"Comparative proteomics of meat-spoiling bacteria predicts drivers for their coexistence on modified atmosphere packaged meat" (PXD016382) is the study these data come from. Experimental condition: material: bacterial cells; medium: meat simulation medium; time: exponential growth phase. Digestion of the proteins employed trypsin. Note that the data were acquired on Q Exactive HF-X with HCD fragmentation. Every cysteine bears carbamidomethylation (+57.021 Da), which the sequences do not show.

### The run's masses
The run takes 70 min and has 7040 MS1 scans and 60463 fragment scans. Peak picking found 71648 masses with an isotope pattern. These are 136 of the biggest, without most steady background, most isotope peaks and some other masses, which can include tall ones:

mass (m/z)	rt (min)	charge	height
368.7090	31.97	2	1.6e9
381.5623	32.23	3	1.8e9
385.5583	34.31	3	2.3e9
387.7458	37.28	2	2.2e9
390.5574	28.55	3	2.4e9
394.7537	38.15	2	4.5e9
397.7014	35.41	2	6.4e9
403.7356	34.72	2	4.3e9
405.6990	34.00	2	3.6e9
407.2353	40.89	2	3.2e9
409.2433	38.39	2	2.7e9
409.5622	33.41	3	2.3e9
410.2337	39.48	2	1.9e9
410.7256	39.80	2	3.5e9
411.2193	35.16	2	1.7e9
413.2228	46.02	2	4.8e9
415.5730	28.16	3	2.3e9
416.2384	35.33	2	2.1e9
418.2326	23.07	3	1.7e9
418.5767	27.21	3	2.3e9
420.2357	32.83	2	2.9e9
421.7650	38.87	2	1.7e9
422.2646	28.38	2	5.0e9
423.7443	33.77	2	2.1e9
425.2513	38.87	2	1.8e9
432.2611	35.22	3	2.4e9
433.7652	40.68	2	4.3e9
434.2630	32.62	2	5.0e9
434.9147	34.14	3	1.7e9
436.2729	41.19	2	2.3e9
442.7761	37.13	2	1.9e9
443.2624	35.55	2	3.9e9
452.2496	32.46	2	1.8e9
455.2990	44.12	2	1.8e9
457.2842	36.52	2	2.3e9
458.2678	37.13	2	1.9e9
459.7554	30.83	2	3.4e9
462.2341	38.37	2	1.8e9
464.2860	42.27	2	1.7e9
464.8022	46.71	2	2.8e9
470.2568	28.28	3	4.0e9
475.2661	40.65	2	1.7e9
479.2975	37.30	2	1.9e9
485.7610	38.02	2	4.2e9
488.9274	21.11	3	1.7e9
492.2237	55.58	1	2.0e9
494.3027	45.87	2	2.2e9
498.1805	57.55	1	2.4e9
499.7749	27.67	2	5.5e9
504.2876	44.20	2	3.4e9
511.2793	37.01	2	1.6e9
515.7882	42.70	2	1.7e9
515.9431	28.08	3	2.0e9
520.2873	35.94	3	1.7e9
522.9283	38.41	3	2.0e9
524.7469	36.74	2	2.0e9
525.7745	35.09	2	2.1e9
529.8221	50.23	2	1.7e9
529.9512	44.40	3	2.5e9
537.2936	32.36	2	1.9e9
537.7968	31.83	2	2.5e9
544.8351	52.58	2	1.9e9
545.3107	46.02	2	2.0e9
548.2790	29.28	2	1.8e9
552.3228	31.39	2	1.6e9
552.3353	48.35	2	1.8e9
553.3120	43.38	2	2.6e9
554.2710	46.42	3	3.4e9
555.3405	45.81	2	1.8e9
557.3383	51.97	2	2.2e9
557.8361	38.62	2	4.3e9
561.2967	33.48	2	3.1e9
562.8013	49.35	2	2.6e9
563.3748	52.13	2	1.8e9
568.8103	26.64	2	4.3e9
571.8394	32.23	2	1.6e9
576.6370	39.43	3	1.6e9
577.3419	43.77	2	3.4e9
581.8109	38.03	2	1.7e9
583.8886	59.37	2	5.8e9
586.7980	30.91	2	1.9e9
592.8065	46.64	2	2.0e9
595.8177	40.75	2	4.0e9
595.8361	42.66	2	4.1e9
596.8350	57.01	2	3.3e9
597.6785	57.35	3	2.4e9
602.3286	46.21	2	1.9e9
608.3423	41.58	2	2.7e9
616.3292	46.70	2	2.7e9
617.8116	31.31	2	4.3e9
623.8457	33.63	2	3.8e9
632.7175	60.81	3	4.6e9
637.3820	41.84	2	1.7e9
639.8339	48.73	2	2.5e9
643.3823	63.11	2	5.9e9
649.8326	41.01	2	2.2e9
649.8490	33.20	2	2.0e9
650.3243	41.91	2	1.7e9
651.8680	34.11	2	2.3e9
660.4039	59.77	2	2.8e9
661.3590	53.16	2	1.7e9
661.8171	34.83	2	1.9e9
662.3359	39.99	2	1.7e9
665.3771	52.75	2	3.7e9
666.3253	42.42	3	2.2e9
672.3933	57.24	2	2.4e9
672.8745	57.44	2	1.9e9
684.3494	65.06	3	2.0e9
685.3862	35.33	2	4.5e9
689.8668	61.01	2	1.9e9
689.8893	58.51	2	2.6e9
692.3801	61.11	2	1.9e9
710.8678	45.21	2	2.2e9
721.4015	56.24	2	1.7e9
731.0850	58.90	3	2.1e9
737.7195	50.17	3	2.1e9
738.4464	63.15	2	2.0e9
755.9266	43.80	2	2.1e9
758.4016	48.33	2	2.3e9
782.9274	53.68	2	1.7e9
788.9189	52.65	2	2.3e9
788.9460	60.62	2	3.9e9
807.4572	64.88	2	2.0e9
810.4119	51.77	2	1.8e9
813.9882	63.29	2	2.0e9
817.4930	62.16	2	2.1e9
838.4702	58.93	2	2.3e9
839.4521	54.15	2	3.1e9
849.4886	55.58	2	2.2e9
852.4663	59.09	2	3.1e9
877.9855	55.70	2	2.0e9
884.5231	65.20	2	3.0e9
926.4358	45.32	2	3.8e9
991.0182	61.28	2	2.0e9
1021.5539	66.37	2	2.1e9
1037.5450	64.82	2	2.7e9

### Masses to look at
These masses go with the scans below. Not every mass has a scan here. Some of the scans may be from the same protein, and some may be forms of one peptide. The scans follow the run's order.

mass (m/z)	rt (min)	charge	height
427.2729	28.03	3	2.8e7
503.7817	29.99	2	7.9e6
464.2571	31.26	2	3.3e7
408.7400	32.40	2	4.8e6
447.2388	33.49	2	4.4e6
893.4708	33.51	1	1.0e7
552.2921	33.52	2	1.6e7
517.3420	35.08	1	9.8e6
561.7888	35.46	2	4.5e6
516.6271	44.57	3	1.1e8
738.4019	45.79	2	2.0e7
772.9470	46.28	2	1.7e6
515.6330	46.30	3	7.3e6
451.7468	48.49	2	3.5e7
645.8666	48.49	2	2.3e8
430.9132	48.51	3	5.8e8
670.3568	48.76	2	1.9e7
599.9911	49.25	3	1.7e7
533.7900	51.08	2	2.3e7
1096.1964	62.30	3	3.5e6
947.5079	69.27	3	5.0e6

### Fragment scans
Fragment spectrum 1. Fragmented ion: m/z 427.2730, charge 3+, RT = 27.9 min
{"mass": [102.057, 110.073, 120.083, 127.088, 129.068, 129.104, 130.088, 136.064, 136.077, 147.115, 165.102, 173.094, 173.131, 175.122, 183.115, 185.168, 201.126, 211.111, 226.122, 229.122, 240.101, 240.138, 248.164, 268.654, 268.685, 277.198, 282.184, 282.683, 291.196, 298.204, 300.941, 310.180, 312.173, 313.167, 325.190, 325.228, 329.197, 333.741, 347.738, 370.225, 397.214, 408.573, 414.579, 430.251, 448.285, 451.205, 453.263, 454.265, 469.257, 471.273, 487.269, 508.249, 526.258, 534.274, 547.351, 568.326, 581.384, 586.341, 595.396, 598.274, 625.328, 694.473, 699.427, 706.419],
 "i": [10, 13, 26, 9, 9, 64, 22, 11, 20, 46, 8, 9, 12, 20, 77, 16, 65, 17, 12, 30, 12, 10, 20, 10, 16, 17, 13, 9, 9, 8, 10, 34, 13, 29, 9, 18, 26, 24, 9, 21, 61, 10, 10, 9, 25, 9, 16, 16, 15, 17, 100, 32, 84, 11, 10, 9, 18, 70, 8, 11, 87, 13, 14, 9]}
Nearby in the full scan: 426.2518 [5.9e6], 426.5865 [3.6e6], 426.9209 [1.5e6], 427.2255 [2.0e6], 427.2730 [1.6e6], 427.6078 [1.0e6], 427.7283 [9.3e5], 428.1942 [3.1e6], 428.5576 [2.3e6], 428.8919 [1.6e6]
Candidate peptides:
  KKPQVLVGTPGR	0.99
Protein: ATP-dependent helicase (BTBSAS_10292, A0A1D2L254)
Fragment assignments: 129.10 = b2++, 165.10 = y3++, 175.12 = y1+, 282.68 = b5-NH3++, 291.20 = b5++, 312.17 = y3-NH3+, 325.19 = internal-PQV, 329.20 = y3+, 347.74 = b6++, 430.25 = y4+, 469.26 = y5-H2O+, 487.27 = y5+, 568.33 = y6-H2O+, 581.38 = b5+, 586.34 = y6+, 694.47 = b6+, 699.43 = y7+
Likely co-fragmented peptide: RGVGTTGTVTVTK (3+, m/z 426.25): 147.12 = y1+, 248.16 = y2+, 370.23 = b4+, 448.29 = y4+, 471.27 = b5+, 547.35 = y5+

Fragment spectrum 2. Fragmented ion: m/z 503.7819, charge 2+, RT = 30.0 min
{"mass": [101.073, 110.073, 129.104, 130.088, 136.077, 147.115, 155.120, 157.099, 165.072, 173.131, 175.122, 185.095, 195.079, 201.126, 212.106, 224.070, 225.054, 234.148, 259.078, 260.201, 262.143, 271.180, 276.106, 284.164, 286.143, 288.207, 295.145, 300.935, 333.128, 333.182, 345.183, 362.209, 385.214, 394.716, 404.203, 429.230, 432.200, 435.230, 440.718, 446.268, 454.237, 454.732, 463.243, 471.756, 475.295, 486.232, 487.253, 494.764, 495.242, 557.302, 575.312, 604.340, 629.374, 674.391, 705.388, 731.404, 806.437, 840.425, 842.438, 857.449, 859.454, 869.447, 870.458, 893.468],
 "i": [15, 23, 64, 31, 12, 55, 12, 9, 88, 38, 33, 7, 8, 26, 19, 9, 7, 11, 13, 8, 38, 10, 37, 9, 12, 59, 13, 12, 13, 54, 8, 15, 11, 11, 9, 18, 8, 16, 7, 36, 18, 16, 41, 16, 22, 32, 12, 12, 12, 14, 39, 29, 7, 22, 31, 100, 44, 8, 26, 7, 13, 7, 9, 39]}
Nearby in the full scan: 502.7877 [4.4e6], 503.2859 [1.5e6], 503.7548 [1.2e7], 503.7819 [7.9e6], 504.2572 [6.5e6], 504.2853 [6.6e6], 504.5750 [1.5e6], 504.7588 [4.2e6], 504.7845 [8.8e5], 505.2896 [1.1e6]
Candidate peptides:
  LSTTEIQSK	0.99
Protein: Large ribosomal subunit protein uL29 (rpmC, A0A1D2L5H8)
Fragment assignments: 101.07 = immonium Q, 129.10 = y1-H2O+, 130.09 = y1-NH3+, 147.12 = y1+, 173.13 = a2+, 201.13 = b2+, 234.15 = y2+, 284.16 = b3-H2O+, 345.18 = y3-NH3+, 362.21 = y3+, 385.21 = b4-H2O+, 394.72 = y7-H2O++, 475.30 = y4+, 604.34 = y5+, 705.39 = y6+, 806.44 = y7+, 842.44 = b8-H2O+, 893.47 = y8+

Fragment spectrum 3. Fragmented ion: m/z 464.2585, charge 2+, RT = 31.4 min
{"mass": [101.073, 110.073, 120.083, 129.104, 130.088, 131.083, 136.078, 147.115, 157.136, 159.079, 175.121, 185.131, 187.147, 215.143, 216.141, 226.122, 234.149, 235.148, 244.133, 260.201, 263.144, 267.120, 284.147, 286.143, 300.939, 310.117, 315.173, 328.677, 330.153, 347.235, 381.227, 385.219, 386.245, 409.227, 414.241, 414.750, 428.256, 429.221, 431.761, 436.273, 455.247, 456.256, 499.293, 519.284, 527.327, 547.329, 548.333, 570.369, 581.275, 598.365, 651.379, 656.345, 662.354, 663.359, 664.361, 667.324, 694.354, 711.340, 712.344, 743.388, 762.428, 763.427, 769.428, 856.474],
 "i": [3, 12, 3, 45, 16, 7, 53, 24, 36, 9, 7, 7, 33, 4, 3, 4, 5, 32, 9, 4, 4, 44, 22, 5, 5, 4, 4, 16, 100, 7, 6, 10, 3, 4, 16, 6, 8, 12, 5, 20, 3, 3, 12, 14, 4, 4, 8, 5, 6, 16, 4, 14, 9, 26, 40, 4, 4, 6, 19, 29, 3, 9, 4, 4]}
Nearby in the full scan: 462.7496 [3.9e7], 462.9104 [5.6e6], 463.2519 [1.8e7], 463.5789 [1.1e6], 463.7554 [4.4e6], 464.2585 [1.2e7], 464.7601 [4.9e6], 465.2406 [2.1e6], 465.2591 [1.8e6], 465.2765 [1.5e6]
Candidate peptides:
  SALHGDLSK	0.90
Protein: ATP-dependent helicase (BTBSAS_10292, A0A1D2L254)
Fragment assignments: 110.07 = immonium H, 129.10 = y1-H2O+, 130.09 = y1-NH3+, 131.08 = a2+, 147.12 = y1+, 159.08 = b2+, 216.14 = y2-H2O+, 234.15 = y2+, 328.68 = y6++, 347.24 = y3+, 381.23 = a4+, 385.22 = y7++, 409.23 = b4+, 455.25 = precursor-H2O++, 519.28 = y5+, 581.28 = b6+, 656.35 = y6+, 694.35 = b7+, 769.43 = y7+

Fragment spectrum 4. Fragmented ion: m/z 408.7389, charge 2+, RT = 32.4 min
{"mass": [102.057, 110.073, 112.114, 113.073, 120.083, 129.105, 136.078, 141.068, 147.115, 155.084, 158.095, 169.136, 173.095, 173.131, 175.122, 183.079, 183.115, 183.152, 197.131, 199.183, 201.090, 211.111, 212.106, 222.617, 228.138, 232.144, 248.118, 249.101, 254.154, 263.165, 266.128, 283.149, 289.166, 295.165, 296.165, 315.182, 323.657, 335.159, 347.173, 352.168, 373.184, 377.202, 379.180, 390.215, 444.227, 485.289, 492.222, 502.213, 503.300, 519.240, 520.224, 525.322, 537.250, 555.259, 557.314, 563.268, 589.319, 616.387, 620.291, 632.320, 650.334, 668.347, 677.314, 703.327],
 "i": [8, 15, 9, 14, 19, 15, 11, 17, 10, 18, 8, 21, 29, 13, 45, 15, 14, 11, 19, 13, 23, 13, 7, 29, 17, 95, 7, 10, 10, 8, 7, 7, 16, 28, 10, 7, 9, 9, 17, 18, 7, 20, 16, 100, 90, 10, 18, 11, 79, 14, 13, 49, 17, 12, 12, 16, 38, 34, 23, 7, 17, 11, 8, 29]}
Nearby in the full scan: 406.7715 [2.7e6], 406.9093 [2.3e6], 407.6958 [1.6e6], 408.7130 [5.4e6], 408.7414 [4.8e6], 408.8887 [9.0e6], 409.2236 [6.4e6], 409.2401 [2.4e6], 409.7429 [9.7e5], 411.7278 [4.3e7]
Candidate peptides:
  EALLTNR	0.99
Protein: phosphomevalonate kinase (PmvaK, A0A1D2KFS0)
Fragment assignments: 102.06 = a1+, 158.10 = y1-NH3+, 173.10 = a2+, 175.12 = y1+, 183.08 = b2-H2O+, 201.09 = b2+, 289.17 = y2+, 296.17 = b3-H2O+, 390.22 = y3+, 485.29 = y4-H2O+, 503.30 = y4+, 616.39 = y5+

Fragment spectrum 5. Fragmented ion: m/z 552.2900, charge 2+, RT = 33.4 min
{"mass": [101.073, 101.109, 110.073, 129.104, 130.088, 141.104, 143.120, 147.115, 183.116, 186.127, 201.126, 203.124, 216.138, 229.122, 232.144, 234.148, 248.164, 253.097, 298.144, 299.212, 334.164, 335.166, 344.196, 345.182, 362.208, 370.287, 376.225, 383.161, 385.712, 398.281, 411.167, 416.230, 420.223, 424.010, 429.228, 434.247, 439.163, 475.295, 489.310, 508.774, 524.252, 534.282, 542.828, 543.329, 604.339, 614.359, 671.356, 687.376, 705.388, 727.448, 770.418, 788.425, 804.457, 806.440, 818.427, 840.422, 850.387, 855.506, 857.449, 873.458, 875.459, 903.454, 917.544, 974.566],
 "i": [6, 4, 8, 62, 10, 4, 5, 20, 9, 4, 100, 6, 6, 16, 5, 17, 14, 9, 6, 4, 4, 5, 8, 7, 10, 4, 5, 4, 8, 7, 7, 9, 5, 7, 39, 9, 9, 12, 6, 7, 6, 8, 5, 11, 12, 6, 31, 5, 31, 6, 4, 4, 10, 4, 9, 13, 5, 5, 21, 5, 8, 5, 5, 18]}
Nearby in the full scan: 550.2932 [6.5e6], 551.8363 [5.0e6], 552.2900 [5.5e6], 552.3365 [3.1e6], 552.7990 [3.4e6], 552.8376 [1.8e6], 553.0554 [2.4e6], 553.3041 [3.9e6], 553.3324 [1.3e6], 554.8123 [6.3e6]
Compared with scan 2, this peptide measures about 97.02 Da heavier. Recurring here: that scan's y1+, y2+, y3+, y4+, y5+ and y6+.
Candidate peptides:
  DLST[Dehydrated]TEIQSK	0.55
  DLS[Dehydrated]TTEIQSK	0.35
Protein: Large ribosomal subunit protein uL29 (rpmC, A0A1D2L5H8)
Fragment assignments (first sequence): 101.07 = immonium Q, 101.11 = immonium K, 129.10 = y1-H2O+, 130.09 = y1-NH3+, 147.12 = y1+, 201.13 = a2+, 216.14 = y2-H2O+, 229.12 = b2+, 234.15 = y2+, 298.14 = b3-H2O+, 344.20 = y3-H2O+, 345.18 = y3-NH3+, 362.21 = y3+, 385.71 = y7-H2O++, 429.23 = y8-H2O++, 475.30 = y4+, 604.34 = y5+, 687.38 = y6-H2O+, 705.39 = y6+, 770.42 = y7-H2O+, 788.43 = y7+, 857.45 = y8-H2O+, 875.46 = y8+

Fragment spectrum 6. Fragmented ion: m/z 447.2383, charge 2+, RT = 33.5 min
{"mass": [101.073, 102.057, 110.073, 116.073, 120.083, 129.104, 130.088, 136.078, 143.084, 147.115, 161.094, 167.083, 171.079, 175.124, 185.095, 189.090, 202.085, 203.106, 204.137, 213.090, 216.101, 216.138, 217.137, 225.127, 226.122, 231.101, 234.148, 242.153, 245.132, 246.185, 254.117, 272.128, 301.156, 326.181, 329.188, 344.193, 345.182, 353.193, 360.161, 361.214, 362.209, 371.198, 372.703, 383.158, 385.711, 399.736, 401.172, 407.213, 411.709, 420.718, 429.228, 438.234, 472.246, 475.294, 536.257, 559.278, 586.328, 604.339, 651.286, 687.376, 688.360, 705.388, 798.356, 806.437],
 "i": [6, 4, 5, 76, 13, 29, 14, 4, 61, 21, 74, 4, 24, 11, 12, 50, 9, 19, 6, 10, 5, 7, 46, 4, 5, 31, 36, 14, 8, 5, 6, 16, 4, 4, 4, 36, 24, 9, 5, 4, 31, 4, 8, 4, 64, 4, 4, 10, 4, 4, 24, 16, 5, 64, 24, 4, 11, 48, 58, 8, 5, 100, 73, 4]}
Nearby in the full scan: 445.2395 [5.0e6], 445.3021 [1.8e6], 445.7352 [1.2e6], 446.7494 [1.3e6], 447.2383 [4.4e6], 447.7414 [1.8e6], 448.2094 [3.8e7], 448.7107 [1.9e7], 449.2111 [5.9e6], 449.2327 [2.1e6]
Compared with scan 2, this peptide measures about 113.09 Da lighter. Recurring here: scan 2's y1+, y2+, y3+, y4+, y5+, y6+ and y7+.
Candidate peptides:
  STTEIQSK	0.99
Protein: Large ribosomal subunit protein uL29 (rpmC, A0A1D2L5H8)
Fragment assignments: 101.07 = immonium Q, 102.06 = immonium E, 129.10 = y1-H2O+, 130.09 = y1-NH3+, 147.12 = y1+, 161.09 = a2+, 171.08 = b2-H2O+, 185.10 = internal-TT-H2O, 189.09 = b2+, 203.11 = internal-TT, 213.09 = internal-TE-H2O, 216.10 = internal-QS, 216.14 = y2-H2O+, 231.10 = internal-TE, 234.15 = y2+, 242.15 = internal-IQ, 272.13 = b3-H2O+, 329.19 = internal-IQS, 345.18 = y3-NH3+, 362.21 = y3+, 371.20 = internal-EIQ, 401.17 = b4-H2O+, 438.23 = precursor-H2O++, 472.25 = internal-TEIQ, 475.29 = y4+, 586.33 = y5-H2O+, 604.34 = y5+, 687.38 = y6-H2O+, 688.36 = y6-NH3+, 705.39 = y6+, 806.44 = y7+

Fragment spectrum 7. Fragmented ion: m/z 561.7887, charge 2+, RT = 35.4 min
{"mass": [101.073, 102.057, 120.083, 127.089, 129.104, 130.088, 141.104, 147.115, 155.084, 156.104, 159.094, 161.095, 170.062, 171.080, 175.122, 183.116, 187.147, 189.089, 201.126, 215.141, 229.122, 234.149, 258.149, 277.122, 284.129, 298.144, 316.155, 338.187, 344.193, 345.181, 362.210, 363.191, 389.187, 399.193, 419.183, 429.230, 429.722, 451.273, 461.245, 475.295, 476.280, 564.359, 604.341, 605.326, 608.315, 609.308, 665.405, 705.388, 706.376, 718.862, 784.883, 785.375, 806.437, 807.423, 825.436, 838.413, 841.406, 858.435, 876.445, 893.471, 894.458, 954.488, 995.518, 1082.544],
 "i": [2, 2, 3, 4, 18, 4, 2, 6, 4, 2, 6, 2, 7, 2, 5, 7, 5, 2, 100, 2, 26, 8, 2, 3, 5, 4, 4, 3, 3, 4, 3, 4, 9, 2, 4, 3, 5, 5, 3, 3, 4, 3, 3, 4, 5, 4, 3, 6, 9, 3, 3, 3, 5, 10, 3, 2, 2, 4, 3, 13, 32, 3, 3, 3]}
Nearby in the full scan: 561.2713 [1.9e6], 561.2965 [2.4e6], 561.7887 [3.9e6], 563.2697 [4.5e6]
Candidate peptides:
  DLSTTEIQ[Deamidated]SK	0.85
Protein: Large ribosomal subunit protein uL29 (rpmC, A0A1D2L5H8)
Fragment assignments: 102.06 = immonium E, 129.10 = y1-H2O+, 130.09 = y1-NH3+, 147.12 = y1+, 161.10 = internal-ST-CO, 171.08 = internal-ST-H2O, 189.09 = internal-ST, 201.13 = a2+, 229.12 = b2+, 234.15 = y2+, 298.14 = b3-H2O+, 316.16 = b3+, 345.18 = y3-H2O+, 363.19 = y3+, 399.19 = b4-H2O+, 419.18 = internal-STTE, 476.28 = y4+, 605.33 = y5+, 706.38 = y6+, 807.42 = y7+, 876.45 = y8-H2O+, 894.46 = y8+

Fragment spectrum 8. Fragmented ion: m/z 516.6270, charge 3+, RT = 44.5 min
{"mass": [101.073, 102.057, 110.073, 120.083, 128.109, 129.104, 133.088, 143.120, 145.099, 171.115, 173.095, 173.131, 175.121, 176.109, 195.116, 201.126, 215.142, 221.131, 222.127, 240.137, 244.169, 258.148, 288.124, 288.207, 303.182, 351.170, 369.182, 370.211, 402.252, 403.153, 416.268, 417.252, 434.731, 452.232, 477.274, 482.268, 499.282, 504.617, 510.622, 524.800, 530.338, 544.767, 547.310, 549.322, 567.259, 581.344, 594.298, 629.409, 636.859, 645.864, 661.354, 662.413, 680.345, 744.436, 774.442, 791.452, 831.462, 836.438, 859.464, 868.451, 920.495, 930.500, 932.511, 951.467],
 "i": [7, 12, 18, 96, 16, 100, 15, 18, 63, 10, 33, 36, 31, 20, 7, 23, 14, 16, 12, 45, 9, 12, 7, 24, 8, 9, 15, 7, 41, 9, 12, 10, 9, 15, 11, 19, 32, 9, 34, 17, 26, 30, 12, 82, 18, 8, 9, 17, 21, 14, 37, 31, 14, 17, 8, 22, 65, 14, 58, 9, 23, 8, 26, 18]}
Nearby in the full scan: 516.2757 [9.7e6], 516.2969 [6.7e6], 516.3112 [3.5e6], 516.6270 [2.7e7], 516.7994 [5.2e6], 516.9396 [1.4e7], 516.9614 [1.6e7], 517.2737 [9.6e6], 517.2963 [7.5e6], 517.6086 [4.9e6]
Candidate peptides:
  EKELKEELFNLR	0.99
Protein: Large ribosomal subunit protein uL29 (rpmC, A0A1D2L5H8)
Fragment assignments: 102.06 = a1+, 120.08 = immonium F, 175.12 = y1+, 240.14 = b2-H2O+, 258.15 = b2+, 288.21 = y2+, 369.18 = b3-H2O+, 370.21 = b6-H2O++, 402.25 = y3+, 434.73 = b7-H2O++, 482.27 = b4-H2O+, 510.62 = precursor-H2O+++, 524.80 = y8++, 549.32 = y4+, 581.34 = y9++, 636.86 = y10-H2O++, 645.86 = y10++, 662.41 = y5+, 791.45 = y6+, 868.45 = b7-H2O+, 920.50 = y7+
Likely co-fragmented peptide: VTGLNMLQR (2+, m/z 516.30): 201.13 = b2+, 303.18 = y2+, 416.27 = y3+, 547.31 = y4+, 661.35 = y5+, 774.44 = y6+, 831.46 = y7+, 932.51 = y8+

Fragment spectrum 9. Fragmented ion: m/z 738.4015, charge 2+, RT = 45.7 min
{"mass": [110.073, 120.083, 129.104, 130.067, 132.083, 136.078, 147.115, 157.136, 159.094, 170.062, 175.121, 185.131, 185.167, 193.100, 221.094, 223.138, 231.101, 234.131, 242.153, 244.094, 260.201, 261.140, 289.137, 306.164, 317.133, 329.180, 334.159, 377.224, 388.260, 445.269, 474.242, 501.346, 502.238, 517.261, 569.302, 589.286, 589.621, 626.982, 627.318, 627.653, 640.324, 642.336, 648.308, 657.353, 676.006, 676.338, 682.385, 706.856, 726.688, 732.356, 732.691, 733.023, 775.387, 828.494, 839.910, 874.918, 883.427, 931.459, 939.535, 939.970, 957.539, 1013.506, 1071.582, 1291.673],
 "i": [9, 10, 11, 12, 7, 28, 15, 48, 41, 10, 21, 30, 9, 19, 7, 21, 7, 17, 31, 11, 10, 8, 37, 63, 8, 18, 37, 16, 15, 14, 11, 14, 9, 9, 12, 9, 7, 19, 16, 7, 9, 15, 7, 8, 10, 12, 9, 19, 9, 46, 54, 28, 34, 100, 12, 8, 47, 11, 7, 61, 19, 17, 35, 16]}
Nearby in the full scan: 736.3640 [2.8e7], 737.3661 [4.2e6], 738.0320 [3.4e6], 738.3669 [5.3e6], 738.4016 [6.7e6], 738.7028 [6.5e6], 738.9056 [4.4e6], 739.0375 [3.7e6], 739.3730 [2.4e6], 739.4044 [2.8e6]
Candidate peptides:
  ALGYNEPTEIQIK	0.99
Protein: ATP-dependent helicase (BTBSAS_10292, A0A1D2L254)
Fragment assignments: 129.10 = y1-H2O+, 136.08 = immonium Y, 147.12 = y1+, 157.14 = a2+, 185.13 = b2+, 242.15 = b3+, 260.20 = y2+, 388.26 = y3+, 501.35 = y4+, 502.24 = b5-NH3+, 569.30 = internal-PTEIQ, 648.31 = b6+, 682.39 = internal-PTEIQI, 828.49 = y7+, 939.54 = y8-H2O+, 957.54 = y8+, 1071.58 = y9+, 1291.67 = y11+

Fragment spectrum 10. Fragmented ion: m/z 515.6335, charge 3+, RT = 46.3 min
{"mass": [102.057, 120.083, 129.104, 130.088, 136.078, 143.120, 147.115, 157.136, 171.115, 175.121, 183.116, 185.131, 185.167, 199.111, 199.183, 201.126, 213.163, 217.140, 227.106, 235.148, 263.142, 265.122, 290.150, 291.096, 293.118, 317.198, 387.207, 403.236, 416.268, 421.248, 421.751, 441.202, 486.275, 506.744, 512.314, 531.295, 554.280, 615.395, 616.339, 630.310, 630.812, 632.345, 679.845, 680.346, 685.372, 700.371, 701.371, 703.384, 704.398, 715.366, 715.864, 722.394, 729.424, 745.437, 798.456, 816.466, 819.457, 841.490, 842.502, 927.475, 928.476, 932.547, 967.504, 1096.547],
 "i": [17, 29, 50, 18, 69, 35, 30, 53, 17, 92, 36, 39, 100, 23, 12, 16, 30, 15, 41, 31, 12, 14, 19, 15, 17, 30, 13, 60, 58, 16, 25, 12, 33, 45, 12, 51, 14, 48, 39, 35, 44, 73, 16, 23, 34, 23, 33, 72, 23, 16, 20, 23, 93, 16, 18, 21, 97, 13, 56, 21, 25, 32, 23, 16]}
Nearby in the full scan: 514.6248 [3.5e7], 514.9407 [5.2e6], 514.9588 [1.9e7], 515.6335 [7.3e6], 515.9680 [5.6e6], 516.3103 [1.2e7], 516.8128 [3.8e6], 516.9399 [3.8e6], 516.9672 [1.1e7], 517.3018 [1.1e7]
Candidate peptides:
  KGETSLLLATDVAAR	0.99
Protein: ATP-dependent helicase (BTBSAS_10292, A0A1D2L254)
Fragment assignments: 102.06 = immonium E, 175.12 = y1+, 317.20 = y3+, 416.27 = y4+, 531.30 = y5+, 616.34 = b6+, 632.35 = y6+, 685.37 = y7-H2O+, 703.38 = y7+, 729.42 = b7+, 798.46 = y8-H2O+, 816.47 = y8+, 842.50 = b8+
Likely co-fragmented peptide: SKGNVVDPEVLIDR (3+, m/z 514.29): 290.15 = y2+, 387.21 = b4+, 403.24 = y3+, 486.28 = b5+, 615.40 = y5+, 700.37 = b7+, 841.49 = y7+

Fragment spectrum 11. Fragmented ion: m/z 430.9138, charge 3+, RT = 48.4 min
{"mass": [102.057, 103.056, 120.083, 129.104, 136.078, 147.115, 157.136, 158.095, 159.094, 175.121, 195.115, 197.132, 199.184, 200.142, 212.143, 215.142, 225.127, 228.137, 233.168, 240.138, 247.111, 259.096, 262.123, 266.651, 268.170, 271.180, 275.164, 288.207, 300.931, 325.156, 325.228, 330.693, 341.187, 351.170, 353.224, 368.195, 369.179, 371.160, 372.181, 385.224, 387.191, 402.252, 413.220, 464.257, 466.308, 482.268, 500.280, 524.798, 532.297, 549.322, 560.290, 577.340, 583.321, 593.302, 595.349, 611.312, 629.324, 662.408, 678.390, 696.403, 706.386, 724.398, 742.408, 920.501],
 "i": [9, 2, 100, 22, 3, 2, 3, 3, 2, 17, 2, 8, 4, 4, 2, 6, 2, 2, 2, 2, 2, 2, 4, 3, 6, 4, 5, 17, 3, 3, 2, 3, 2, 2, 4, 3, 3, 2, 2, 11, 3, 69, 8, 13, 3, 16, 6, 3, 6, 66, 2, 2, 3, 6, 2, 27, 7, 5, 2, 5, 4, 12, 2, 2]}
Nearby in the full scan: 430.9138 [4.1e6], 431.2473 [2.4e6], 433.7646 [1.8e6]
Relative to scan 8, this peptide measures about 257.14 Da lighter. The peaks in common include that scan's y1+, y2+, y3+, y4+, y5+, y7+ and y8++.
Candidate peptides:
  ELKEELFNLR	0.99
Protein: Large ribosomal subunit protein uL29 (rpmC, A0A1D2L5H8)
Fragment assignments: 102.06 = a1+, 120.08 = immonium F, 158.10 = y1-NH3+, 175.12 = y1+, 200.14 = internal-NL-CO, 215.14 = a2+, 225.13 = b2-H2O+, 228.14 = internal-NL, 259.10 = internal-EE, 262.12 = internal-FN, 266.65 = y4-NH3++, 271.18 = y2-NH3+, 275.16 = y4++, 288.21 = y2+, 353.22 = b3-H2O+, 369.18 = internal-KEE-H2O, 372.18 = internal-EEL, 385.22 = y3-NH3+, 387.19 = internal-KEE, 402.25 = y3+, 482.27 = b4-H2O+, 500.28 = b4+, 524.80 = y8++, 532.30 = y4-NH3+, 549.32 = y4+, 611.31 = b5-H2O+, 629.32 = b5+, 662.41 = y5+, 724.40 = b6-H2O+, 742.41 = b6+, 920.50 = y7+

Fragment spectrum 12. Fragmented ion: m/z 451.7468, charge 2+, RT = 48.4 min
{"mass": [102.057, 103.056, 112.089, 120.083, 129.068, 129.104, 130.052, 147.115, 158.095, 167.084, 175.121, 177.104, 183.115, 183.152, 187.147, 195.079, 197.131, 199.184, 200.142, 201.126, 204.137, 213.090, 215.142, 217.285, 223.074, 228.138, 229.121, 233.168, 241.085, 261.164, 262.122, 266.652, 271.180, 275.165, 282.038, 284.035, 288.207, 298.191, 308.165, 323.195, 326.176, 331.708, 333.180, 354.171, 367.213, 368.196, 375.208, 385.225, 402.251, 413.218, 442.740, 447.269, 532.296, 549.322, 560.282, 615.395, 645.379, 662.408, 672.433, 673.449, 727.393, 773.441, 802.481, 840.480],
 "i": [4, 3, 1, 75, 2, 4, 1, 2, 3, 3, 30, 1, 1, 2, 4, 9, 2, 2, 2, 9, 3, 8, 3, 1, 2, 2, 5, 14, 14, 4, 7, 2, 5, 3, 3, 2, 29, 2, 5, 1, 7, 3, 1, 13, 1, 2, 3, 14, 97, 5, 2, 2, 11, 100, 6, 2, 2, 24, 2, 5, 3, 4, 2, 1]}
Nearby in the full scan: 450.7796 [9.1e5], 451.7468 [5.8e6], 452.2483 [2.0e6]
Against scan 11, this peptide measures about 388.24 Da lighter. Shared peaks include that scan's y1+, y2+, y3+, y4+, y4++ and y5+. Shifted by that mass: that scan's b5+ to 241.09 (b2+ here), b6+ to 354.17 (b3+ here).
Candidate peptides:
  EE[Dehydrated]LFNLR	0.65
  E[Dehydrated]ELFNLR	0.25
Protein: Large ribosomal subunit protein uL29 (rpmC, A0A1D2L5H8)
Fragment assignments (first sequence): 102.06 = a1+, 112.09 = immonium R-NH3, 120.08 = immonium F, 158.10 = y1-NH3+, 175.12 = y1+, 200.14 = internal-NL-CO, 213.09 = a2+, 223.07 = b2-H2O+, 228.14 = internal-NL, 233.17 = internal-LF-CO, 241.09 = b2+, 261.16 = internal-LF, 262.12 = internal-FN, 266.65 = y4-NH3++, 271.18 = y2-NH3+, 275.17 = y4++, 288.21 = y2+, 323.20 = y5-NH3++, 326.18 = a3+, 331.71 = y5++, 354.17 = b3+, 375.21 = internal-LFN, 385.23 = y3-NH3+, 402.25 = y3+, 442.74 = precursor-H2O++, 532.30 = y4-NH3+, 549.32 = y4+, 645.38 = y5-NH3+, 662.41 = y5+, 773.44 = y6+

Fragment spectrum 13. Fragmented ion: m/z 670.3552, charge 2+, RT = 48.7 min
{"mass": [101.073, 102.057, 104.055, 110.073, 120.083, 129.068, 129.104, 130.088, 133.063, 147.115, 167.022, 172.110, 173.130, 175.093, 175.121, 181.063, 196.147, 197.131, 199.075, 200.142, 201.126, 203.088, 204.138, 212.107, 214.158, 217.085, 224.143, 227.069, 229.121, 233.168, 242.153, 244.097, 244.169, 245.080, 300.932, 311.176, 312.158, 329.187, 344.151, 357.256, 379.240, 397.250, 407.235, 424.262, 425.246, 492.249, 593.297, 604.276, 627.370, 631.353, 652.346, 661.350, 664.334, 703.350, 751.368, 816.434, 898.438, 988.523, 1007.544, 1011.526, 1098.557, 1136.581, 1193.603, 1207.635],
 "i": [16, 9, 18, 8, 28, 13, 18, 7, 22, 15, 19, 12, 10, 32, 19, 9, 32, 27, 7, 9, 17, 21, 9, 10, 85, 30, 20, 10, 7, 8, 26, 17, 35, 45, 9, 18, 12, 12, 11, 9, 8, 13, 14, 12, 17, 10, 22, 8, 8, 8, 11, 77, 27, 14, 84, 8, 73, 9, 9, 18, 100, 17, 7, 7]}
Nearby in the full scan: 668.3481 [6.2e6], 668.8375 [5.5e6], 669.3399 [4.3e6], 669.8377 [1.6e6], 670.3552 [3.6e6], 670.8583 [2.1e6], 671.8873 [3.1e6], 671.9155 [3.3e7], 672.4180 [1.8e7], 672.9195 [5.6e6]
Candidate peptides:
  QISLFSATTSER	0.99
Protein: ATP-dependent helicase (BTBSAS_10292, A0A1D2L254)
Fragment assignments: 101.07 = a1+, 102.06 = immonium E, 120.08 = immonium F, 173.13 = internal-IS-CO, 175.12 = y1+, 199.08 = internal-SE-H2O, 201.13 = internal-IS, 214.16 = a2+, 217.09 = internal-SE, 224.14 = b2-H2O+, 242.15 = b2+, 311.18 = b3-H2O+, 312.16 = b3-NH3+, 329.19 = b3+, 424.26 = b4-H2O+, 425.25 = b4-NH3+, 492.25 = y4+, 593.30 = y5+, 661.35 = precursor-H2O++, 664.33 = y6+, 751.37 = y7+, 898.44 = y8+, 1011.53 = y9+, 1098.56 = y10+

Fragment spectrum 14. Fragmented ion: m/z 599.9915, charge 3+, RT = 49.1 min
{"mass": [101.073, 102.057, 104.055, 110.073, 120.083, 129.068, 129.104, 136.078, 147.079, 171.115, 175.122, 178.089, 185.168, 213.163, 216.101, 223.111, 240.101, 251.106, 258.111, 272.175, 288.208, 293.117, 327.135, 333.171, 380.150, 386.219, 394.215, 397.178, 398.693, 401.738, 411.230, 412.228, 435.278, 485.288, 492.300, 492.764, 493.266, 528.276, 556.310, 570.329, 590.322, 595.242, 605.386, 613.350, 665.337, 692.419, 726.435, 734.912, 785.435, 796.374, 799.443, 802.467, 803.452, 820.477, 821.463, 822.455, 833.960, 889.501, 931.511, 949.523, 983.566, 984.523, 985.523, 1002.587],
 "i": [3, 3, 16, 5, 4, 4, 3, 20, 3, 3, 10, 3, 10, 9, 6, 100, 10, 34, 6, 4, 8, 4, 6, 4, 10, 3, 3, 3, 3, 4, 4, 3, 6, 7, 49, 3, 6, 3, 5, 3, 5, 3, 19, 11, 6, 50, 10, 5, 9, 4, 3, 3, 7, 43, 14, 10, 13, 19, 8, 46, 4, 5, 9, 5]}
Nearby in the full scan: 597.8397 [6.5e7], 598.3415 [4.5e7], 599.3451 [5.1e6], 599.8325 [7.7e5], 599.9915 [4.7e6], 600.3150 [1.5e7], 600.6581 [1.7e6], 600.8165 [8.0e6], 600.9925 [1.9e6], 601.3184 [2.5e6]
Candidate peptides:
  MPTTIDHIYIQVNPR	0.99
Protein: ATP-dependent helicase (BTBSAS_10292, A0A1D2L254)
Fragment assignments: 101.07 = immonium Q, 104.06 = immonium M, 110.07 = immonium H, 136.08 = immonium Y, 175.12 = y1+, 272.18 = y2+, 386.22 = y3+, 398.69 = b7++, 485.29 = y4+, 528.28 = internal-PTTID, 556.31 = y14+++, 570.33 = y9++, 613.35 = y5+, 665.34 = internal-PTTIDH, 726.44 = y6+, 734.91 = y12++, 785.44 = y13++, 796.37 = b7+, 833.96 = y14++, 889.50 = y7+, 1002.59 = y8+
Likely co-fragmented peptide: SYEQSIGFLR (2+, m/z 600.32): 251.11 = b2+, 288.21 = y2+, 380.15 = b3+, 435.28 = y3+, 492.30 = y4+, 595.24 = b5+, 605.39 = y5+, 692.42 = y6+, 820.48 = y7+, 949.52 = y8+

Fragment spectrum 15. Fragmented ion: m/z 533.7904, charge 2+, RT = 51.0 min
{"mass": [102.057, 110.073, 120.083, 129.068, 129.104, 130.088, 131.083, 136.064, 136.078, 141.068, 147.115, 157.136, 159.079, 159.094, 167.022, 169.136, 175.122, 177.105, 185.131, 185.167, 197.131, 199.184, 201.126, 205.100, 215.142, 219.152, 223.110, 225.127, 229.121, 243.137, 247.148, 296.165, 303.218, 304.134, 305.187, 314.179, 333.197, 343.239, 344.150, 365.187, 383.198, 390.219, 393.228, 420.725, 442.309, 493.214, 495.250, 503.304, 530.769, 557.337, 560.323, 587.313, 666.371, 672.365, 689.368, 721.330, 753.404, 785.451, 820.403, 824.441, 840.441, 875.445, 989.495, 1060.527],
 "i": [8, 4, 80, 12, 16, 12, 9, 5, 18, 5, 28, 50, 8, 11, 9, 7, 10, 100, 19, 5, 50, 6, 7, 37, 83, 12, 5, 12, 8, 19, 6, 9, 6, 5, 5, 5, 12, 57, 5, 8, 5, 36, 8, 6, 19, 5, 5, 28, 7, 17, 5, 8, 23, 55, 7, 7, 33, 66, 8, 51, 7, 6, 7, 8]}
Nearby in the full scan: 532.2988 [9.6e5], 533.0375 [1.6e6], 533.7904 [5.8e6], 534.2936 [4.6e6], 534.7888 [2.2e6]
Candidate peptides:
  EIASYLGWK	0.99
Protein: MarR family transcriptional regulator (CNY62_07660, A0A1D2LNZ8)
Fragment assignments: 102.06 = a1+, 129.10 = y1-H2O+, 130.09 = y1-NH3+, 136.08 = immonium Y, 147.12 = y1+, 159.09 = immonium W, 215.14 = a2+, 225.13 = b2-H2O+, 243.14 = b2+, 296.17 = b3-H2O+, 314.18 = b3+, 333.20 = y2+, 383.20 = b4-H2O+, 390.22 = y3+, 503.30 = y4+, 666.37 = y5+, 753.40 = y6+, 824.44 = y7+
Likely co-fragmented peptide: AIELLANWEQEKR (3+, m/z 533.96): 175.12 = y1+, 185.13 = b2+, 303.22 = y2+, 560.32 = y4+, 689.37 = y5+, 875.45 = y6+, 989.50 = y7+, 1060.53 = y8+

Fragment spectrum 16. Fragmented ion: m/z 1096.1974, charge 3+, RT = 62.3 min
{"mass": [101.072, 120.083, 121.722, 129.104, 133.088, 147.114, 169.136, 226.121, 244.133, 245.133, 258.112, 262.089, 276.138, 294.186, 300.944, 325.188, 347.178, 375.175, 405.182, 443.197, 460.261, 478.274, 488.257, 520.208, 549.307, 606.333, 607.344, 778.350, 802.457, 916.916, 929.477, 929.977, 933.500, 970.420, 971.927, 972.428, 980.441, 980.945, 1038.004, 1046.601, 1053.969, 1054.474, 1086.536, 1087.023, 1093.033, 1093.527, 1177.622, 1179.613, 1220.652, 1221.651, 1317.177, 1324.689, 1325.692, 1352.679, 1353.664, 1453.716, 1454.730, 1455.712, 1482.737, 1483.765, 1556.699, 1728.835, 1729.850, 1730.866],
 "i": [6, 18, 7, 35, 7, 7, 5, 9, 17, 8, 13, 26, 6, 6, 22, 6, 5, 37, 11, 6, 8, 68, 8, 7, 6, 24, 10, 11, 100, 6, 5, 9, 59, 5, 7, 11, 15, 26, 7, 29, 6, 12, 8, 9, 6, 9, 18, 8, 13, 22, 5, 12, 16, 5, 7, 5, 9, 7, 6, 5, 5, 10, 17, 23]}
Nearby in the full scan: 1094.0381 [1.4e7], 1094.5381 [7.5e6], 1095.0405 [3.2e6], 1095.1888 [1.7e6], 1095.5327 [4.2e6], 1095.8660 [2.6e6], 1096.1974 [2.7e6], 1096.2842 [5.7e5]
Candidate peptides: no peptide assigned

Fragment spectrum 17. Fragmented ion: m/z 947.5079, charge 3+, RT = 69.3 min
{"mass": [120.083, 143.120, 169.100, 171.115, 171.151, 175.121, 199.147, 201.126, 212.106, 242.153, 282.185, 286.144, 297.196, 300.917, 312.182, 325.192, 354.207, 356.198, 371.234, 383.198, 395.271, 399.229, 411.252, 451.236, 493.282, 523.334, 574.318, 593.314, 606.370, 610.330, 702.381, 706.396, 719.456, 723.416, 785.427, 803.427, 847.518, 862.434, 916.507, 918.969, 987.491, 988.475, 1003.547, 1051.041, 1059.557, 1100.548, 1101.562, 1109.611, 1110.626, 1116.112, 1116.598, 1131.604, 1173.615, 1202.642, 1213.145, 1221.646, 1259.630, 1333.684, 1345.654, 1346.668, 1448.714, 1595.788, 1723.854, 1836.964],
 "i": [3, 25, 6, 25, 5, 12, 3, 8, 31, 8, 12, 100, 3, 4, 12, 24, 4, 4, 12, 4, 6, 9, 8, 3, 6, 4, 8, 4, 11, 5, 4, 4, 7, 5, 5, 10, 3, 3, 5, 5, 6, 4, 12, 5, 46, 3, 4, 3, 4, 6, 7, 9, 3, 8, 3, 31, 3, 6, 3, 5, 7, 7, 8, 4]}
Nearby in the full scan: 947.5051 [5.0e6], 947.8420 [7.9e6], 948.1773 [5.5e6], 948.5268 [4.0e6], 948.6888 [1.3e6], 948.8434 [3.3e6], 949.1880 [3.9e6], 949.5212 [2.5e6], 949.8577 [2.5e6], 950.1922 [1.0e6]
Candidate peptides:
  GIDLPNLPAIIQFDMAQSLTQYVHR	0.99
Protein: ATP-dependent helicase (BTBSAS_10292, A0A1D2L254)
Fragment assignments: 120.08 = immonium F, 143.12 = a2+, 169.10 = internal-PA, 171.12 = b2+, 175.12 = y1+, 201.13 = internal-SL, 212.11 = internal-PN, 242.15 = internal-IQ, 282.19 = internal-LPA, 286.14 = b3+, 312.18 = y2+, 325.19 = internal-LPN, 371.23 = a4+, 395.27 = internal-LPAI, 399.23 = b4+, 411.25 = y3+, 493.28 = internal-PNLPA, 523.33 = internal-PAIIQ, 574.32 = y4+, 593.31 = y10-NH3++, 606.37 = internal-PNLPAI, 610.33 = b6+, 702.38 = y5+, 723.42 = b7+, 803.43 = y6+, 862.43 = y14++, 916.51 = y7+, 918.97 = y15++, 1003.55 = y8+, 1051.04 = y18-NH3++, 1059.56 = y18++, 1131.60 = y9+, 1202.64 = y10+, 1213.15 = y21-NH3++, 1221.65 = y21++, 1333.68 = y11+, 1448.71 = y12+, 1595.79 = y13+, 1723.85 = y14+

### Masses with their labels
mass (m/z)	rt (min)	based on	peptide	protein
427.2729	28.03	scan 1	KKPQVLVGTPGR	ATP-dependent helicase (A0A1D2L254)
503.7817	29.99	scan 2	LSTTEIQSK	rpmC
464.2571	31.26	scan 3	SALHGDLSK	ATP-dependent helicase (A0A1D2L254)
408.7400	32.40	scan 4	EALLTNR	PmvaK
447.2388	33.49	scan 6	STTEIQSK	rpmC
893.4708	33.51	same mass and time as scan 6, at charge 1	STTEIQSK	rpmC
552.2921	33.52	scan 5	DLST[Dehydrated]TEIQSK (site uncertain)	rpmC
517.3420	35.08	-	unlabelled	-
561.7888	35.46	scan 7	DLSTTEIQ[Deamidated]SK	rpmC
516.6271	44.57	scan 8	EKELKEELFNLR	rpmC
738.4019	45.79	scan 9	ALGYNEPTEIQIK	ATP-dependent helicase (A0A1D2L254)
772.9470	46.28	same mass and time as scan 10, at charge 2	KGETSLLLATDVAAR	ATP-dependent helicase (A0A1D2L254)
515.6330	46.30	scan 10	KGETSLLLATDVAAR	ATP-dependent helicase (A0A1D2L254)
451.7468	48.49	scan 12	EE[Dehydrated]LFNLR (site uncertain)	rpmC
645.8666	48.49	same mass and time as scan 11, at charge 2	ELKEELFNLR	rpmC
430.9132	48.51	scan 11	ELKEELFNLR	rpmC
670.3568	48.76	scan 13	QISLFSATTSER	ATP-dependent helicase (A0A1D2L254)
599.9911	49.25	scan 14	MPTTIDHIYIQVNPR	ATP-dependent helicase (A0A1D2L254)
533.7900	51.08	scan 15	EIASYLGWK	MarR family transcriptional regulator (A0A1D2LNZ8)
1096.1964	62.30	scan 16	unlabelled	-
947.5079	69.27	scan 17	GIDLPNLPAIIQFDMAQSLTQYVHR	ATP-dependent helicase (A0A1D2L254)

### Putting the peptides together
- Scans 1, 3, 9, 10, 13, 14 and 17: 7 peptides of ATP-dependent helicase (BTBSAS_10292, A0A1D2L254). These scans cover residues 16-28, 114-125, 172-183, 206-220, 262-270 and 282-321 of its 374 residues.
- Scans 2, 5, 6, 7, 8, 11 and 12: 6 peptides of Large ribosomal subunit protein uL29 (rpmC, A0A1D2L5H8). These scans cover residues 8-29 of its 63 residues.